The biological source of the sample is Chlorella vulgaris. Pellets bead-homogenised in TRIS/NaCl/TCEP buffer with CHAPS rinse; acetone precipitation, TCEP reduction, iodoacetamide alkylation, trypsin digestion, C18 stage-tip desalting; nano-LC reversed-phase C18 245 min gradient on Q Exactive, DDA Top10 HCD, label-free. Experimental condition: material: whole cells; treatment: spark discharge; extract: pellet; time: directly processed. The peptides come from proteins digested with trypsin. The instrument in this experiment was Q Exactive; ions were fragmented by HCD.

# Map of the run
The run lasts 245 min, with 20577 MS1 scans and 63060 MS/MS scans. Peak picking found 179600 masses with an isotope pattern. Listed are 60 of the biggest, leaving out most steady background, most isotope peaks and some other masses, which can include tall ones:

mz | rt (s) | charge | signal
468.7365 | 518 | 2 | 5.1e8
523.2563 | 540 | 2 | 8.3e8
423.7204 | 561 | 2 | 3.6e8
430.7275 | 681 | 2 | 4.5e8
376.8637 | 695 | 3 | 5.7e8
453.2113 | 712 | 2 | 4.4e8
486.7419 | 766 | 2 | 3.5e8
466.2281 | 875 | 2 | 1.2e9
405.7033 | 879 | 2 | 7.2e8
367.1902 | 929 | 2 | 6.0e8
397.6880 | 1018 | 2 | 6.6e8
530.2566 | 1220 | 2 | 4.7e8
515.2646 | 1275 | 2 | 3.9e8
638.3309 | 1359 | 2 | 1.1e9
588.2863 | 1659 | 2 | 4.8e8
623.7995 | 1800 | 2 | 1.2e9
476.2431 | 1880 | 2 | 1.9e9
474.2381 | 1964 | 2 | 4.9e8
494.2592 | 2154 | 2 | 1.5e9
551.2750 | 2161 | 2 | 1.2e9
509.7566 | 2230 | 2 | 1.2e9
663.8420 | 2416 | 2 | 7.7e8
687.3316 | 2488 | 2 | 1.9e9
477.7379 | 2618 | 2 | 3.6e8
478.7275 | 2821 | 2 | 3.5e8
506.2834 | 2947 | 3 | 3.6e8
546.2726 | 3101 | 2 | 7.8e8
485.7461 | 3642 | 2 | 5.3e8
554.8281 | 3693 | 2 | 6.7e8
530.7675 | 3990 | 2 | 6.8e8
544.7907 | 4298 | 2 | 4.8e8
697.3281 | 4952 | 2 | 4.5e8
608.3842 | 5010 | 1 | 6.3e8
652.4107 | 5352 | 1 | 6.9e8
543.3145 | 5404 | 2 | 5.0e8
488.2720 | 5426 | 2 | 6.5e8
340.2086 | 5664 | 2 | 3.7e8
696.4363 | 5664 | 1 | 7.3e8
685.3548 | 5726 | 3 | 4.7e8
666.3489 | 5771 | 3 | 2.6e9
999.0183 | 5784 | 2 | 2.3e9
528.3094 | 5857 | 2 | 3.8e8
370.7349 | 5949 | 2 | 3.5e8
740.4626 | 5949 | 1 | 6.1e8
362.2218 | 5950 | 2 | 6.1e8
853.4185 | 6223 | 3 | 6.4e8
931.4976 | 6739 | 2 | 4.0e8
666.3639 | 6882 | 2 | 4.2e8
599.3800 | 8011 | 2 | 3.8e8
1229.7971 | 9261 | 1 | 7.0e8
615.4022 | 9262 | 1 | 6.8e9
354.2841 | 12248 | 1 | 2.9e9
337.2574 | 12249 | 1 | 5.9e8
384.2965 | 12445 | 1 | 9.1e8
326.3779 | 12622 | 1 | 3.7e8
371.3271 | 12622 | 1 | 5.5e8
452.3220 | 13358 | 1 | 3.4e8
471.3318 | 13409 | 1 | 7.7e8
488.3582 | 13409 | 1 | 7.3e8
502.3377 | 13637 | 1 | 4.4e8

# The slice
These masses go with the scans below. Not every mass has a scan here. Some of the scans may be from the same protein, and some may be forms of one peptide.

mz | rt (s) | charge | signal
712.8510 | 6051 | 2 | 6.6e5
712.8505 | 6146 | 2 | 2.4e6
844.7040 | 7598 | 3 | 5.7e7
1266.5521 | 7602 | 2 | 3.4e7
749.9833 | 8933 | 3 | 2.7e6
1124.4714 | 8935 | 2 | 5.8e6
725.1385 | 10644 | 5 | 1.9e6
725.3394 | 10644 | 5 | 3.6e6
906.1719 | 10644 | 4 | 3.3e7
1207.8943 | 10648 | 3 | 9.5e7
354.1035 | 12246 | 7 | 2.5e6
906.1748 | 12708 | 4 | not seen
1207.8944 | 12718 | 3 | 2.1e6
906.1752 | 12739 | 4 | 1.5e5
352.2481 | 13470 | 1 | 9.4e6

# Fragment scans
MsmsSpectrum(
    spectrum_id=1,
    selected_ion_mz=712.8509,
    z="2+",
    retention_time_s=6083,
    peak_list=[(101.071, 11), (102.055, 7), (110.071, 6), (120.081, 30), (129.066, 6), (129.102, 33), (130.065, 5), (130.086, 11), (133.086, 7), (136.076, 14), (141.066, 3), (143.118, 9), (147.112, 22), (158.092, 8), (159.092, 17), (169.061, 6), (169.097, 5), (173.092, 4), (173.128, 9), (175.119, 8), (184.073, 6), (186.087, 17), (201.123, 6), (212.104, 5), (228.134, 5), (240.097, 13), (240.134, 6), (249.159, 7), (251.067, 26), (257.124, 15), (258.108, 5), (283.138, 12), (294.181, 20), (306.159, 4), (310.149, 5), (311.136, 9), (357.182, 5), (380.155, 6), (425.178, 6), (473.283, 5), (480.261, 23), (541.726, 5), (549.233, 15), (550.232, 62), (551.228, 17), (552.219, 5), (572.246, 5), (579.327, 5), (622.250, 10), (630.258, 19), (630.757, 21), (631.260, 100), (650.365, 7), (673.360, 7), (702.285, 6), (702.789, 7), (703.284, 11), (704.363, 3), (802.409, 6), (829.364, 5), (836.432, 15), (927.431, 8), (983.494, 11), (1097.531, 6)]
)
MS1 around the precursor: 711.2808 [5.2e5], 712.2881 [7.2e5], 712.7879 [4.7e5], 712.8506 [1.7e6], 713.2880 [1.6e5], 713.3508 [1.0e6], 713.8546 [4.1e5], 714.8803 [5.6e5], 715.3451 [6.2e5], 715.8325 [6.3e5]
Peak identities: 147.11 y1 +K, 294.18 y2 +F, 480.26 y3 +W, 579.33 y4 +V, 650.37 y5 +A, 836.43 y7 +GE, 983.49 y8 +F, 1097.53 y9 +N, 186.09 b2 +QG, 257.12 b3 +A, 129.10 y1-H2O, 130.09 y1-NH3, 169.06 b2-NH3, 240.10 b3-NH3, 310.15 b4-H2O, 311.14 b4-NH3, 425.18 b5-NH3, 572.25 b6-NH3, 927.43 b10-H2O, 101.07 a1, 158.09 a2, 258.11 internal GEA, 102.06 immonium E, 120.08 immonium F, 159.09 immonium W
Suggested sequence: QGAANFGEAVWFK (99%)

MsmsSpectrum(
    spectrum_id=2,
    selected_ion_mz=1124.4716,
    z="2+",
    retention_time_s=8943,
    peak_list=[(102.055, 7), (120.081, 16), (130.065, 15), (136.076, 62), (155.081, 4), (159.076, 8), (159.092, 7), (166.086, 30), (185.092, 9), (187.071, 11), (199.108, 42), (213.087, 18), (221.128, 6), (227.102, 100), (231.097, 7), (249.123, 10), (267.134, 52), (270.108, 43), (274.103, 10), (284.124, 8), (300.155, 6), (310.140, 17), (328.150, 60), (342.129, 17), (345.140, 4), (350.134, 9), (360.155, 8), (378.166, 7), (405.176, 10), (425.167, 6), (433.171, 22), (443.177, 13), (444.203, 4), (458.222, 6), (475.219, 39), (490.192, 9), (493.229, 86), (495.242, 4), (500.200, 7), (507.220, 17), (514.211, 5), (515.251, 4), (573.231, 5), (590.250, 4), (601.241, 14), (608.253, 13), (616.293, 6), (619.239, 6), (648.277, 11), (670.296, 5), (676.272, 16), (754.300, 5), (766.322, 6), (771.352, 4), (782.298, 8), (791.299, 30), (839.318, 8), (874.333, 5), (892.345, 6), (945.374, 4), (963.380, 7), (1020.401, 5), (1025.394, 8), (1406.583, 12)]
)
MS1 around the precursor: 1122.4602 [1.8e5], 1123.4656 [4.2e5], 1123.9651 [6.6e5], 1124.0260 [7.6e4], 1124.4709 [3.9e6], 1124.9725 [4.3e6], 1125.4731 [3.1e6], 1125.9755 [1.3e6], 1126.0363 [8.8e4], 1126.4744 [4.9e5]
Peak identities: 166.09 y1 +F, 267.13 y2 +T, 493.23 y4 +PE, 608.25 y5 +D, 766.32 y7 +SA, 187.07 b2 +GE, 350.13 b3 +Y, 619.24 b6 +PGD, 782.30 b7 +Y, 839.32 b8 +G, 1025.39 b9 +W, 249.12 y2-H2O, 378.17 y3-H2O, 475.22 y4-H2O, 590.25 y5-H2O, 159.08 a2, 754.30 a7, 270.11 internal PGD, 274.10 internal SAD, 284.12 internal ADP, 310.14 internal PET-H2O, 328.15 internal PET, 342.13 internal DPE, 345.14 internal DTAG, 433.17 internal YPGD, 443.18 internal DPET, 490.19 internal PGDYG, 676.27 internal PGDYGW, 102.06 immonium E, 120.08 immonium F, 136.08 immonium Y, 159.09 immonium W
Suggested sequence: GEYPGDYGWDTAGLSADPETF (99%)

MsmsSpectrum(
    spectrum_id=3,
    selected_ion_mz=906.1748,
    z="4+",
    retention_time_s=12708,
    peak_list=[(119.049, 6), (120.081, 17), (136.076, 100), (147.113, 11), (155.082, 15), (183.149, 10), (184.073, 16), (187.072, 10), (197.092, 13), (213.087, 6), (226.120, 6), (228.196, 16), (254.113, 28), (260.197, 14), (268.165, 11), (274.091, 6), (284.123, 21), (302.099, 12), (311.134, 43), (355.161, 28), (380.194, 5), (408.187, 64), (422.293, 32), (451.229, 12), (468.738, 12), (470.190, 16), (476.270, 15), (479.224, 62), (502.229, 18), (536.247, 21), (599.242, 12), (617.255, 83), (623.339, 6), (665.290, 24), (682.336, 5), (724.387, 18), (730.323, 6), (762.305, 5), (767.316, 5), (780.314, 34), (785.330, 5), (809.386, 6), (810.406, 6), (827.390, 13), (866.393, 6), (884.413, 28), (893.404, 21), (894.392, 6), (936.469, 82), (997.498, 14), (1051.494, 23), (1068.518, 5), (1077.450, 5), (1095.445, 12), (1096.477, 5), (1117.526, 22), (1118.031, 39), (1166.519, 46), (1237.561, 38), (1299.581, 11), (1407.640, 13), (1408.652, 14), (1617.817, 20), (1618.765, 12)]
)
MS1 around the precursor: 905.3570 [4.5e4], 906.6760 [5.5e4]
Peak identities: 147.11 y1 +K, 260.20 y2 +L, 476.27 y4 +SE, 623.34 y5 +F, 724.39 y6 +T, 936.47 y8 +PD, 468.74 y8++, 1051.49 y9 +D, 1166.52 y10 +D, 1237.56 y11 +A, 1617.82 y15, 1117.53 y21++, 197.09 b2-NH3, 254.11 b3-NH3, 311.13 b4-NH3, 408.19 b5-NH3, 479.22 b6-NH3, 536.25 b7-NH3, 665.29 b8-NH3, 780.31 b9-NH3, 893.40 b10-NH3, 155.08 internal GP, 187.07 internal GE, 213.09 internal DP, 226.12 internal GPA, 268.17 internal PLG, 284.12 internal PGE, 302.10 internal GED, 355.16 internal PAGE, 470.19 internal PAGED, 502.23 internal PGEAF, 617.26 internal PGEAFD, 120.08 immonium F, 136.08 immonium Y, 1118.03 y21++ isotope
Suggested sequence: VNGGPAGEDLDSLYPGEAFDPLGLADDPDTFSELK (90%)

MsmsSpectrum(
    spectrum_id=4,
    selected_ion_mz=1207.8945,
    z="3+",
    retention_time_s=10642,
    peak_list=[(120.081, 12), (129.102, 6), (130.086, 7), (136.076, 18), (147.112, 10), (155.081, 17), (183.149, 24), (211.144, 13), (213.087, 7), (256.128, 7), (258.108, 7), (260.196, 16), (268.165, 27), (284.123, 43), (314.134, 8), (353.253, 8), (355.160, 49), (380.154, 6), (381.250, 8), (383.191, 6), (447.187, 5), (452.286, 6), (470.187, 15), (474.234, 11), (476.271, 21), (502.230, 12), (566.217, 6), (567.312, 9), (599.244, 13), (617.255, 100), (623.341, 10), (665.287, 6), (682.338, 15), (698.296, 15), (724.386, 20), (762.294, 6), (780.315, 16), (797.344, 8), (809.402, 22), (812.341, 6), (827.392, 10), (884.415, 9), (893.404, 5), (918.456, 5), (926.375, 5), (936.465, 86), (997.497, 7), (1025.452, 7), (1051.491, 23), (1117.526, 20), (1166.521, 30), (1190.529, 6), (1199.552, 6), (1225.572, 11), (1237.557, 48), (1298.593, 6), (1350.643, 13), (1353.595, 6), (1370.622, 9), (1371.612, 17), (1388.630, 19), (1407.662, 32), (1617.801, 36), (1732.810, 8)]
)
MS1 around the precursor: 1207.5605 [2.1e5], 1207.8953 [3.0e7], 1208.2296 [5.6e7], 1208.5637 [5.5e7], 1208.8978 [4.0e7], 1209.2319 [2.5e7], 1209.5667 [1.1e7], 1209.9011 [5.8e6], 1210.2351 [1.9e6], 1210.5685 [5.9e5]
Same neutral mass as scan 3, at another charge, but 34 min earlier. Recurring here: that scan's y5, y6, y8, y9, y10, y11, y15 and y21++.
Peak identities: 147.11 y1 +K, 260.20 y2 +L, 476.27 y4 +SE, 623.34 y5 +F, 724.39 y6 +T, 936.47 y8 +PD, 1051.49 y9 +D, 1166.52 y10 +D, 1237.56 y11 +A, 1350.64 y12 +L, 1407.66 y13 +G, 1617.80 y15 +PL, 809.40 y15++, 1732.81 y16 +D, 1117.53 y21++, 797.34 b9, 1025.45 b11 +LD, 1225.57 b13 +SL, 1388.63 b14 +Y, 129.10 y1-H2O, 130.09 y1-NH3, 918.46 y8-H2O, 665.29 b8-NH3, 780.32 b9-NH3, 893.40 b10-NH3, 1370.62 b14-H2O, 1371.61 b14-NH3, 155.08 internal GP, 183.15 internal PL-CO, 211.14 internal PL, 213.09 internal DP, 258.11 internal AGE, 268.17 internal PLG, 284.12 internal PGE, 314.13 internal PDT, 355.16 internal PAGE, 381.25 internal PLGL, 383.19 internal DPLG, 447.19 internal YPGE, 452.29 internal PLGLA, 470.19 internal PAGED, 502.23 internal PGEAF, 567.31 internal PLGLAD, 617.26 internal PGEAFD, 120.08 immonium F, 136.08 immonium Y
Suggested sequence: VNGGPAGEDLDSLYPGEAFDPLGLADDPDTFSELK (99%)

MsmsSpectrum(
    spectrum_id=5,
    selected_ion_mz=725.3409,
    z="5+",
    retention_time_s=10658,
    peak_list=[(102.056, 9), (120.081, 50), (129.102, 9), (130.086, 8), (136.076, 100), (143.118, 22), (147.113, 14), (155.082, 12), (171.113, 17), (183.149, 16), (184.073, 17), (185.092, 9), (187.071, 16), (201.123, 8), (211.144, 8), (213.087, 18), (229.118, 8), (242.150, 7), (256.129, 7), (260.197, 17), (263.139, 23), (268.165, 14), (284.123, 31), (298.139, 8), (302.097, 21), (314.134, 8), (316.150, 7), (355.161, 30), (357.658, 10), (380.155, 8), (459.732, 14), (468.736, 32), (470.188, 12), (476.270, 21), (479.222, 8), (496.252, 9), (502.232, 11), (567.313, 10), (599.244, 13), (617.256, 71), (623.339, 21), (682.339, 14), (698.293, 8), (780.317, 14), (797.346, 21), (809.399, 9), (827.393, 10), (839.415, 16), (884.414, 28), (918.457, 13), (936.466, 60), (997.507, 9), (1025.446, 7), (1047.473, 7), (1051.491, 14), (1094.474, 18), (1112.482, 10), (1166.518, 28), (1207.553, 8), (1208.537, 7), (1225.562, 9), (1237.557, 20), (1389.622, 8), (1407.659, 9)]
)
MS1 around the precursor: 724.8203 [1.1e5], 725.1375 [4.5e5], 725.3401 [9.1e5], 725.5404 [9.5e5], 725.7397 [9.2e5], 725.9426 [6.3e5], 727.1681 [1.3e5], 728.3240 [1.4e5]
Peak identities: 147.11 y1 +K, 260.20 y2 +L, 476.27 y4 +SE, 623.34 y5 +F, 839.42 y7 +DT, 936.47 y8 +P, 468.74 y8++, 1051.49 y9 +D, 1166.52 y10 +D, 1237.56 y11 +A, 1407.66 y13 +GL, 809.40 y15++ +PL, 496.25 b6, 797.35 b9 +GED, 1025.45 b11 +LD, 1112.48 b12 +S, 1225.56 b13 +L, 129.10 y1-H2O, 130.09 y1-NH3, 918.46 y8-H2O, 459.73 y8-H2O++, 479.22 b6-NH3, 780.32 b9-NH3, 1094.47 b12-H2O, 1207.55 b13-H2O, 1208.54 b13-NH3, 143.12 internal LG-CO, 155.08 internal GP, 171.11 internal LG, 183.15 internal PL-CO, 185.09 internal DP-CO, 187.07 internal GE, 201.12 internal SL, 211.14 internal PL, 213.09 internal DP, 229.12 internal DL, 242.15 internal GLA, 268.17 internal PLG, 284.12 internal PGE, 298.14 internal LDS-H2O, 302.10 internal GED, 314.13 internal PDT, 316.15 internal LDS, 355.16 internal PAGE, 470.19 internal PAGED, 502.23 internal PGEAF, 567.31 internal PLGLAD, 617.26 internal PGEAFD, 102.06 immonium E, 120.08 immonium F, 136.08 immonium Y
Suggested sequence: VNGGPAGEDLDSLYPGEAFDPLGLADDPDTFSELK isolated at M+1 (90%)

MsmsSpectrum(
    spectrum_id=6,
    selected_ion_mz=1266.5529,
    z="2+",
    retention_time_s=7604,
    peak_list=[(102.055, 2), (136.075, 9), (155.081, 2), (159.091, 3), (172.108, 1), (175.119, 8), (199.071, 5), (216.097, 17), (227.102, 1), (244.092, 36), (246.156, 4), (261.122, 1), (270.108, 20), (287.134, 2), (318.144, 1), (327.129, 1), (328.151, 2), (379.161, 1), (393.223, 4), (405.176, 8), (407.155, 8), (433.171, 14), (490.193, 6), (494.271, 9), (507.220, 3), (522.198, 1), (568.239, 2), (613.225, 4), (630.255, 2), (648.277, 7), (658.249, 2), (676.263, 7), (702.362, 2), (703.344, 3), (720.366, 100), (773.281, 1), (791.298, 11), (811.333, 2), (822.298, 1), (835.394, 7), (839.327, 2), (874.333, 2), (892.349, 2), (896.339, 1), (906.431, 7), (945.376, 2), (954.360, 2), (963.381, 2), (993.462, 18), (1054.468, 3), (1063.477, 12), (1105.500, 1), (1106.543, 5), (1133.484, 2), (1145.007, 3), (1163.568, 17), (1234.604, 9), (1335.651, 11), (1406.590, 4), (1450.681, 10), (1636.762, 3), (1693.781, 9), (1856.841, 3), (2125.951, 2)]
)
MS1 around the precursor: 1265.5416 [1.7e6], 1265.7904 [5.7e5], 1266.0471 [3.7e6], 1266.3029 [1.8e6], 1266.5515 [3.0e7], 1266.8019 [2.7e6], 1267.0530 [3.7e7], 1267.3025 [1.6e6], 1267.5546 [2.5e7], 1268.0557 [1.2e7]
Peak identities: 175.12 y1 +R, 246.16 y2 +A, 393.22 y3 +F, 494.27 y4 +T, 720.37 y6 +PE, 835.39 y7 +D, 906.43 y8 +A, 993.46 y9 +S, 1106.54 y10 +L, 1163.57 y11 +G, 1234.60 y12 +A, 1335.65 y13 +T, 1450.68 y14 +D, 1636.76 y15 +W, 1693.78 y16 +G, 1856.84 y17 +Y, 2125.95 y20 +PGD, 1063.48 y20++, 1145.01 y21++ +Y, 244.09 b2 +[+57.0215]-GE, 407.16 b3 +Y, 676.26 b6 +PGD, 839.33 b7 +Y, 896.34 b8 +G, 702.36 y6-H2O, 703.34 y6-NH3, 1054.47 y20-H2O++, 658.25 b6-H2O, 216.10 a2, 379.16 a3, 155.08 internal PG, 227.10 internal PE, 261.12 internal YP, 270.11 internal PGD, 318.14 internal YPG, 328.15 internal PET, 433.17 internal YPGD, 490.19 internal PGDYG, 522.20 internal DYGW, 102.06 immonium E, 136.08 immonium Y, 159.09 immonium W
Suggested sequence: [+57.0215]-GEYPGDYGWDTAGLSADPETFAR (60%); or GE[+57.0215]YPGDYGWDTAGLSADPETFAR (10%)

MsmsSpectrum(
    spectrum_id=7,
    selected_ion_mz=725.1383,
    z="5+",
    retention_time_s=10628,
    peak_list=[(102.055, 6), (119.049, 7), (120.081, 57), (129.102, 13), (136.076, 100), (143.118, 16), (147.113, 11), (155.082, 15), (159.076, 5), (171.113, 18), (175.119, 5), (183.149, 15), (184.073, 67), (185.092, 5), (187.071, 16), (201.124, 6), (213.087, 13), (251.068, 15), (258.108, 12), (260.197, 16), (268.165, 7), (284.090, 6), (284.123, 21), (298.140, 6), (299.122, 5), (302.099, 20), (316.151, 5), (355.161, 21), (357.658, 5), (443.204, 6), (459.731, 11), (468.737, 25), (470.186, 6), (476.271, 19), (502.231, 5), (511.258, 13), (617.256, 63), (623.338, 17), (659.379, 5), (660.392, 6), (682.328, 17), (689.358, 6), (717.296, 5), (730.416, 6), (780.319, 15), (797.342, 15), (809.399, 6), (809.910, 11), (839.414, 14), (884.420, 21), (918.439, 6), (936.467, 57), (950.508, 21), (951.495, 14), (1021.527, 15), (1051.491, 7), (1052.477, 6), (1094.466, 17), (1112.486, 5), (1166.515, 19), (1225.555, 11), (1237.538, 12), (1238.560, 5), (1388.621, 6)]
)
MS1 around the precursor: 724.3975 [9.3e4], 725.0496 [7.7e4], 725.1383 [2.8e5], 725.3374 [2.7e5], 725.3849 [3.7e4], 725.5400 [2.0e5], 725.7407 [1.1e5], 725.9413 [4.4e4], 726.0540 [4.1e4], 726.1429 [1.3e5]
Same neutral mass as scan 4, at another charge and at about the same time. Shared peaks include scan 4's y1, y2, y4, y5, y8, y9, y10 and y15++.
Peak identities: 147.11 y1 +K, 260.20 y2 +L, 476.27 y4 +SE, 623.34 y5 +F, 839.41 y7 +DT, 936.47 y8 +P, 468.74 y8++, 1051.49 y9 +D, 1166.52 y10 +D, 809.40 y15++, 797.34 b9, 1112.49 b12 +LDS, 1225.56 b13 +L, 1388.62 b14 +Y, 129.10 y1-H2O, 459.73 y8-H2O++, 780.32 b9-NH3, 1094.47 b12-H2O, 143.12 internal LG-CO, 155.08 internal GP, 159.08 internal GE-CO, 171.11 internal LG, 185.09 internal DP-CO, 187.07 internal GE, 201.12 internal SL, 213.09 internal DP, 258.11 internal AGE, 268.17 internal PLG, 284.12 internal PGE, 298.14 internal LDS-H2O, 302.10 internal GED, 316.15 internal LDS, 355.16 internal PAGE, 470.19 internal PAGED, 502.23 internal PGEAF, 617.26 internal PGEAFD, 102.06 immonium E, 120.08 immonium F, 136.08 immonium Y
Suggested sequence: VNGGPAGEDLDSLYPGEAFDPLGLADDPDTFSELK (90%)

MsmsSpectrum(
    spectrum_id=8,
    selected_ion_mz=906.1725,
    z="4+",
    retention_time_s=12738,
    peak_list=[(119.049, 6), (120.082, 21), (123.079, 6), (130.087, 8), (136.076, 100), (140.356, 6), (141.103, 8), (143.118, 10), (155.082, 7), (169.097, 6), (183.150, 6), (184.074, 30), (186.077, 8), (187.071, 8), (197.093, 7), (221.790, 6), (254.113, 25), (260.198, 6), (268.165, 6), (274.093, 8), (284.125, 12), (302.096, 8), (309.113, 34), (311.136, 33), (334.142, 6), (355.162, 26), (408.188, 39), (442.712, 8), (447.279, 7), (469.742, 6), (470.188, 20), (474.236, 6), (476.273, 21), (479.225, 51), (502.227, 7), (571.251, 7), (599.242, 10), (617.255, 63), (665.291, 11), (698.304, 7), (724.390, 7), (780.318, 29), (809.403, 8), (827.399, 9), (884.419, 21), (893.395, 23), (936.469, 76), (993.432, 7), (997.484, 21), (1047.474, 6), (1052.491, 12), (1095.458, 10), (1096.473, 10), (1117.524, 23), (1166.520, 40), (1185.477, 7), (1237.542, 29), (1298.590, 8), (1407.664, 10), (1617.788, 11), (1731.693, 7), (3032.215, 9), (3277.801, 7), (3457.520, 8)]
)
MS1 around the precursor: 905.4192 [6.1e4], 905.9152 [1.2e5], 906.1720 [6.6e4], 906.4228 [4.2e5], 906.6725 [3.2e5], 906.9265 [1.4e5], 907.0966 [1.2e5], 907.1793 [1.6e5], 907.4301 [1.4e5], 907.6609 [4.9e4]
The same neutral mass as scan 4, at another charge, but 35 min later. Shared peaks include scan 4's y6, y8, y10, y11, y13, y15, y15++ and y21++.
Peak identities: 260.20 y2 +LK, 476.27 y4 +SE, 724.39 y6 +TF, 936.47 y8 +PD, 1166.52 y10 +DD, 1237.54 y11 +A, 1407.66 y13 +GL, 1617.79 y15 +PL, 809.40 y15++, 1117.52 y21++, 130.09 y1-NH3, 197.09 b2-NH3, 254.11 b3-NH3, 311.14 b4-NH3, 408.19 b5-NH3, 479.23 b6-NH3, 665.29 b8-NH3, 780.32 b9-NH3, 893.40 b10-NH3, 1095.46 b12-NH3, 3457.52 b34-H2O, 141.10 internal PA-CO, 155.08 internal GP, 169.10 internal PA, 187.07 internal GE, 268.17 internal PLG, 284.13 internal PGE, 302.10 internal GED, 334.14 internal AFD, 355.16 internal PAGE, 470.19 internal PAGED, 502.23 internal PGEAF, 617.26 internal PGEAFD, 120.08 immonium F, 136.08 immonium Y
Suggested sequence: VNGGPAGEDLDSLYPGEAFDPLGLADDPDTFSELK (85%)

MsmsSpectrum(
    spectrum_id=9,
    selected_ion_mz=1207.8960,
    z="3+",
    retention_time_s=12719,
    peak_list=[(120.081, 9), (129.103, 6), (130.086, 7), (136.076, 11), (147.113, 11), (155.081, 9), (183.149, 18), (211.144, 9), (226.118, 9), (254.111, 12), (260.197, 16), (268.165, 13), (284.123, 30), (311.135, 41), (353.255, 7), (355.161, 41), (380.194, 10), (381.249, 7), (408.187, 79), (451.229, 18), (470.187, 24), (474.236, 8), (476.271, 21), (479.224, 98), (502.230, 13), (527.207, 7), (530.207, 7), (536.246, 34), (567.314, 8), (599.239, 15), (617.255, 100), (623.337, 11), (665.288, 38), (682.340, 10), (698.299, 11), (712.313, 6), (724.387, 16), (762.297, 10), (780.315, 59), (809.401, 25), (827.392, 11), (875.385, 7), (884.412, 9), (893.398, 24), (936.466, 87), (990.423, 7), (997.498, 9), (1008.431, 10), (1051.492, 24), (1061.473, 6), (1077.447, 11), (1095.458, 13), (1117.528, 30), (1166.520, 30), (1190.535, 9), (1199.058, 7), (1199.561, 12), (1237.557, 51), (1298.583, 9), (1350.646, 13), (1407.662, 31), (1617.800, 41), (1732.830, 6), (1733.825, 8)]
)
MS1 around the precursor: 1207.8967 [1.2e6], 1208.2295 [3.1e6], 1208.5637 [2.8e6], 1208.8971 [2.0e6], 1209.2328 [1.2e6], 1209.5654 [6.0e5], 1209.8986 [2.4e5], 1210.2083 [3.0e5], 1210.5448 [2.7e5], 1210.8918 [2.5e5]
Same neutral mass as scan 3, in a different charge state and at about the same time. Shared peaks include that scan's y5, y6, y8, y9, y10, y11, y15 and y21++.
Peak identities: 147.11 y1 +K, 260.20 y2 +L, 476.27 y4 +SE, 623.34 y5 +F, 724.39 y6 +T, 936.47 y8 +PD, 1051.49 y9 +D, 1166.52 y10 +D, 1237.56 y11 +A, 1350.65 y12 +L, 1407.66 y13 +G, 1617.80 y15 +PL, 809.40 y15++, 1732.83 y16 +D, 1117.53 y21++, 1199.06 y22++ +Y, 129.10 y1-H2O, 130.09 y1-NH3, 1190.54 y22-NH3++, 254.11 b3-NH3, 311.14 b4-NH3, 408.19 b5-NH3, 479.22 b6-NH3, 536.25 b7-NH3, 665.29 b8-NH3, 780.32 b9-NH3, 893.40 b10-NH3, 1008.43 b11-NH3, 1095.46 b12-NH3, 155.08 internal GP, 183.15 internal PL-CO, 211.14 internal PL, 226.12 internal GPA, 268.17 internal PLG, 284.12 internal PGE, 355.16 internal PAGE, 381.25 internal PLGL, 470.19 internal PAGED, 502.23 internal PGEAF, 567.31 internal PLGLAD, 617.26 internal PGEAFD, 120.08 immonium F, 136.08 immonium Y, 1199.56 y22++ isotope, 1733.83 y16 isotope
Suggested sequence: VNGGPAGEDLDSLYPGEAFDPLGLADDPDTFSELK (90%)

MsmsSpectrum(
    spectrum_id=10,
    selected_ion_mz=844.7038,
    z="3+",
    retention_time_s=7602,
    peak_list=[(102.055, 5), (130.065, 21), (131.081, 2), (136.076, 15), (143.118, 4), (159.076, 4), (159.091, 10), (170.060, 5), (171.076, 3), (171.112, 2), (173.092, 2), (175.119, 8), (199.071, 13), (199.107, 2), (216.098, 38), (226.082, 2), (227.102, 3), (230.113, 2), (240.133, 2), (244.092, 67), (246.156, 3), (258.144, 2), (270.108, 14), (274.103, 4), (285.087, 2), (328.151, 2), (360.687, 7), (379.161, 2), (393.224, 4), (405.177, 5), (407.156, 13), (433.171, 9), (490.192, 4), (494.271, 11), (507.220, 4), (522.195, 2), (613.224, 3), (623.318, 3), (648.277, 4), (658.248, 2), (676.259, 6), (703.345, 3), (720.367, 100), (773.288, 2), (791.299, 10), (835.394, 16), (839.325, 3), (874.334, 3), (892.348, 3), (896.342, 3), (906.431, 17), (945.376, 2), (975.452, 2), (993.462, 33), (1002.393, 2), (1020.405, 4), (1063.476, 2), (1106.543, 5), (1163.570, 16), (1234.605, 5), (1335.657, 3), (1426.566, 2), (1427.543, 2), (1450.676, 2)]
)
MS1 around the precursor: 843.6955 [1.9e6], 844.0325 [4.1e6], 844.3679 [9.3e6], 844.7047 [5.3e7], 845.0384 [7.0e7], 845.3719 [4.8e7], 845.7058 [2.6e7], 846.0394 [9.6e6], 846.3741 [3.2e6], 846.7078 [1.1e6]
Peak identities: 175.12 y1 +R, 246.16 y2 +A, 393.22 y3 +F, 494.27 y4 +T, 623.32 y5 +E, 720.37 y6 +P, 360.69 y6++, 835.39 y7 +D, 906.43 y8 +A, 993.46 y9 +S, 1106.54 y10 +L, 1163.57 y11 +G, 1234.61 y12 +A, 1335.66 y13 +T, 1450.68 y14 +D, 1063.48 y20++, 244.09 b2 +[+57.0215]-GE, 407.16 b3 +Y, 676.26 b6 +PGD, 839.33 b7 +Y, 896.34 b8 +G, 1426.57 b13, 703.35 y6-NH3, 975.45 y9-H2O, 226.08 b2-H2O, 658.25 b6-H2O, 216.10 a2, 379.16 a3, 131.08 internal SA-CO, 143.12 internal GL-CO, 159.08 internal SA, 171.11 internal GL, 173.09 internal TA, 199.11 internal PE-CO, 227.10 internal PE, 230.11 internal TAG, 240.13 internal GLS-H2O, 258.14 internal GLS, 270.11 internal PGD, 274.10 internal SAD, 328.15 internal PET, 433.17 internal YPGD, 490.19 internal PGDYG, 522.20 internal DYGW, 102.06 immonium E, 136.08 immonium Y, 159.09 immonium W
Suggested sequence: [+57.0215]-GEYPGDYGWDTAGLSADPETFAR (70%)

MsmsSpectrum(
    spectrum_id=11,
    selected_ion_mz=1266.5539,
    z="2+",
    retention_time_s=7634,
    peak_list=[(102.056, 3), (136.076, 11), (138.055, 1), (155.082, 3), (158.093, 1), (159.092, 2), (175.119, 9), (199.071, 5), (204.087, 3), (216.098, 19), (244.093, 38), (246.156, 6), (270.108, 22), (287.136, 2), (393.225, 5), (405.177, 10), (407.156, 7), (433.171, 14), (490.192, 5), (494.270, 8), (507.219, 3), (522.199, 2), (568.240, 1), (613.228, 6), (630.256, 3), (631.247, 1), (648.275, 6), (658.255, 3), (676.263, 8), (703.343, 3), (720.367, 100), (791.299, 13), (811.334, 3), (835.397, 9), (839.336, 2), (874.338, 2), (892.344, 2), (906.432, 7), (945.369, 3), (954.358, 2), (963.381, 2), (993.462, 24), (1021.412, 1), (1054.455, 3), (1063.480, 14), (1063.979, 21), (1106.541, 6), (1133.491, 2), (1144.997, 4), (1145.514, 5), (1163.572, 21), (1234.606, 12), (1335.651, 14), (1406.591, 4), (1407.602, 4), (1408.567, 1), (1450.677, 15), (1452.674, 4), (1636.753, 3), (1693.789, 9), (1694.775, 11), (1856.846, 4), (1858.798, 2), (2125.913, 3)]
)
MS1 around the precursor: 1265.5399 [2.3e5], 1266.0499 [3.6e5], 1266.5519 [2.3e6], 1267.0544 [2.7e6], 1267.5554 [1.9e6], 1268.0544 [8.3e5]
Peak identities: 175.12 y1 +R, 246.16 y2 +A, 393.23 y3 +F, 494.27 y4 +T, 720.37 y6 +PE, 835.40 y7 +D, 906.43 y8 +A, 993.46 y9 +S, 1106.54 y10 +L, 1163.57 y11 +G, 1234.61 y12 +A, 1335.65 y13 +T, 1450.68 y14 +D, 1636.75 y15 +W, 1693.79 y16 +G, 1856.85 y17 +Y, 1063.48 y20++ +PGD, 1145.00 y21++ +Y, 244.09 b2 +[+57.0215]-GE, 407.16 b3 +Y, 676.26 b6 +PGD, 158.09 y1-NH3, 703.34 y6-NH3, 658.26 b6-H2O, 216.10 a2, 155.08 internal PG, 270.11 internal PGD, 433.17 internal YPGD, 490.19 internal PGDYG, 522.20 internal DYGW, 102.06 immonium E, 136.08 immonium Y, 159.09 immonium W, 1063.98 y20++ isotope
Suggested sequence: [+57.0215]-GEYPGDYGWDTAGLSADPETFAR (60%); or GE[+57.0215]YPGDYGWDTAGLSADPETFAR (10%)

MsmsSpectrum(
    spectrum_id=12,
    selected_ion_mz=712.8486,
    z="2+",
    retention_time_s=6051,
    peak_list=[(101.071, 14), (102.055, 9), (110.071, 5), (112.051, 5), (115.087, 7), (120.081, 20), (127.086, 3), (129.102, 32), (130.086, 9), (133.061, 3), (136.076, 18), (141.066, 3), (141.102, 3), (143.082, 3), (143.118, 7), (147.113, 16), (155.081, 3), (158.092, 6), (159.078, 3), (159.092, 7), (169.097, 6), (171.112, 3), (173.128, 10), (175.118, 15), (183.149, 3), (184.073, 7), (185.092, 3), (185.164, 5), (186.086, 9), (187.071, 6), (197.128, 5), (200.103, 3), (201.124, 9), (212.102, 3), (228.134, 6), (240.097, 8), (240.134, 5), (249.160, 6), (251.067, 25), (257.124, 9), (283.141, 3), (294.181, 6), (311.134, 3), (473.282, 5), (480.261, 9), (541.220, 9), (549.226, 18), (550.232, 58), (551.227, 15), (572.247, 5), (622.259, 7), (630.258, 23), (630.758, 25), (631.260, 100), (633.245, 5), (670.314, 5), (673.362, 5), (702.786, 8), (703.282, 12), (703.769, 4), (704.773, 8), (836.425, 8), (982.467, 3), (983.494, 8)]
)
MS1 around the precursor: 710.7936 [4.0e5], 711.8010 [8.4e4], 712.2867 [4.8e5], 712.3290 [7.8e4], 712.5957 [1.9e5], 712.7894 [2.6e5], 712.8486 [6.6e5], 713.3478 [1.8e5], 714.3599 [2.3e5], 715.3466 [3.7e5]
Same precursor as scan 1. Recurring here: that scan's b2, b3, y1, y2, y3, y7 and y8.
Peak identities: 147.11 y1 +K, 294.18 y2 +F, 480.26 y3 +W, 836.43 y7, 983.49 y8 +F, 186.09 b2 +QG, 257.12 b3 +A, 129.10 y1-H2O, 130.09 y1-NH3, 240.10 b3-NH3, 311.13 b4-NH3, 572.25 b6-NH3, 101.07 a1, 158.09 a2, 200.10 internal GAA, 102.06 immonium E, 120.08 immonium F, 159.09 immonium W
Suggested sequence: QGAANFGEAVWFK (99%)

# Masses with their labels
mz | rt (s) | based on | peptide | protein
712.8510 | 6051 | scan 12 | QGAANFGEAVWFK | Chlorophyll a-b binding protein, chloroplastic (A0A9D4Z099)
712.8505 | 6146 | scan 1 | QGAANFGEAVWFK | Chlorophyll a-b binding protein, chloroplastic (A0A9D4Z099)
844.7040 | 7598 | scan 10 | [+57.0215]-GEYPGDYGWDTAGLSADPETFAR (uncertain) | Chlorophyll a-b binding protein, chloroplastic (A0A9D4Z099), if the peptide is right
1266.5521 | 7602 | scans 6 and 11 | [+57.0215]-GEYPGDYGWDTAGLSADPETFAR (uncertain) | Chlorophyll a-b binding protein, chloroplastic (A0A9D4Z099), if the peptide is right
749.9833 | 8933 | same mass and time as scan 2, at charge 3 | GEYPGDYGWDTAGLSADPETF | Chlorophyll a-b binding protein, chloroplastic (A0A9D4Z099)
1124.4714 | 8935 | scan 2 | GEYPGDYGWDTAGLSADPETF | Chlorophyll a-b binding protein, chloroplastic (A0A9D4Z099)
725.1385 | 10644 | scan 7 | VNGGPAGEDLDSLYPGEAFDPLGLADDPDTFSELK | Chlorophyll a-b binding protein, chloroplastic (A0A9D4Z099)
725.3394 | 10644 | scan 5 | VNGGPAGEDLDSLYPGEAFDPLGLADDPDTFSELK isolated at M+1 | Chlorophyll a-b binding protein, chloroplastic (A0A9D4Z099)
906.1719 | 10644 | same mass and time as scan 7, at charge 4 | VNGGPAGEDLDSLYPGEAFDPLGLADDPDTFSELK | Chlorophyll a-b binding protein, chloroplastic (A0A9D4Z099)
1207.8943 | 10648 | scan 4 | VNGGPAGEDLDSLYPGEAFDPLGLADDPDTFSELK | Chlorophyll a-b binding protein, chloroplastic (A0A9D4Z099)
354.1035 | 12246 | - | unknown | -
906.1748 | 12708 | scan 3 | VNGGPAGEDLDSLYPGEAFDPLGLADDPDTFSELK | Chlorophyll a-b binding protein, chloroplastic (A0A9D4Z099)
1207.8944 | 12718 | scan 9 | VNGGPAGEDLDSLYPGEAFDPLGLADDPDTFSELK | Chlorophyll a-b binding protein, chloroplastic (A0A9D4Z099)
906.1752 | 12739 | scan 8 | VNGGPAGEDLDSLYPGEAFDPLGLADDPDTFSELK | Chlorophyll a-b binding protein, chloroplastic (A0A9D4Z099)
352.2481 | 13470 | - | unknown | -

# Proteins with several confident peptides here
- Scans 1, 2, 3, 4, 5, 7, 8, 9 and 12: 3 peptides of Chlorophyll a-b binding protein, chloroplastic (D9Q98_001761, A0A9D4Z099). These scans cover residues 51-71, 101-113 and 157-191 of its 248 residues. Scans 6, 10 and 11 may belong here too.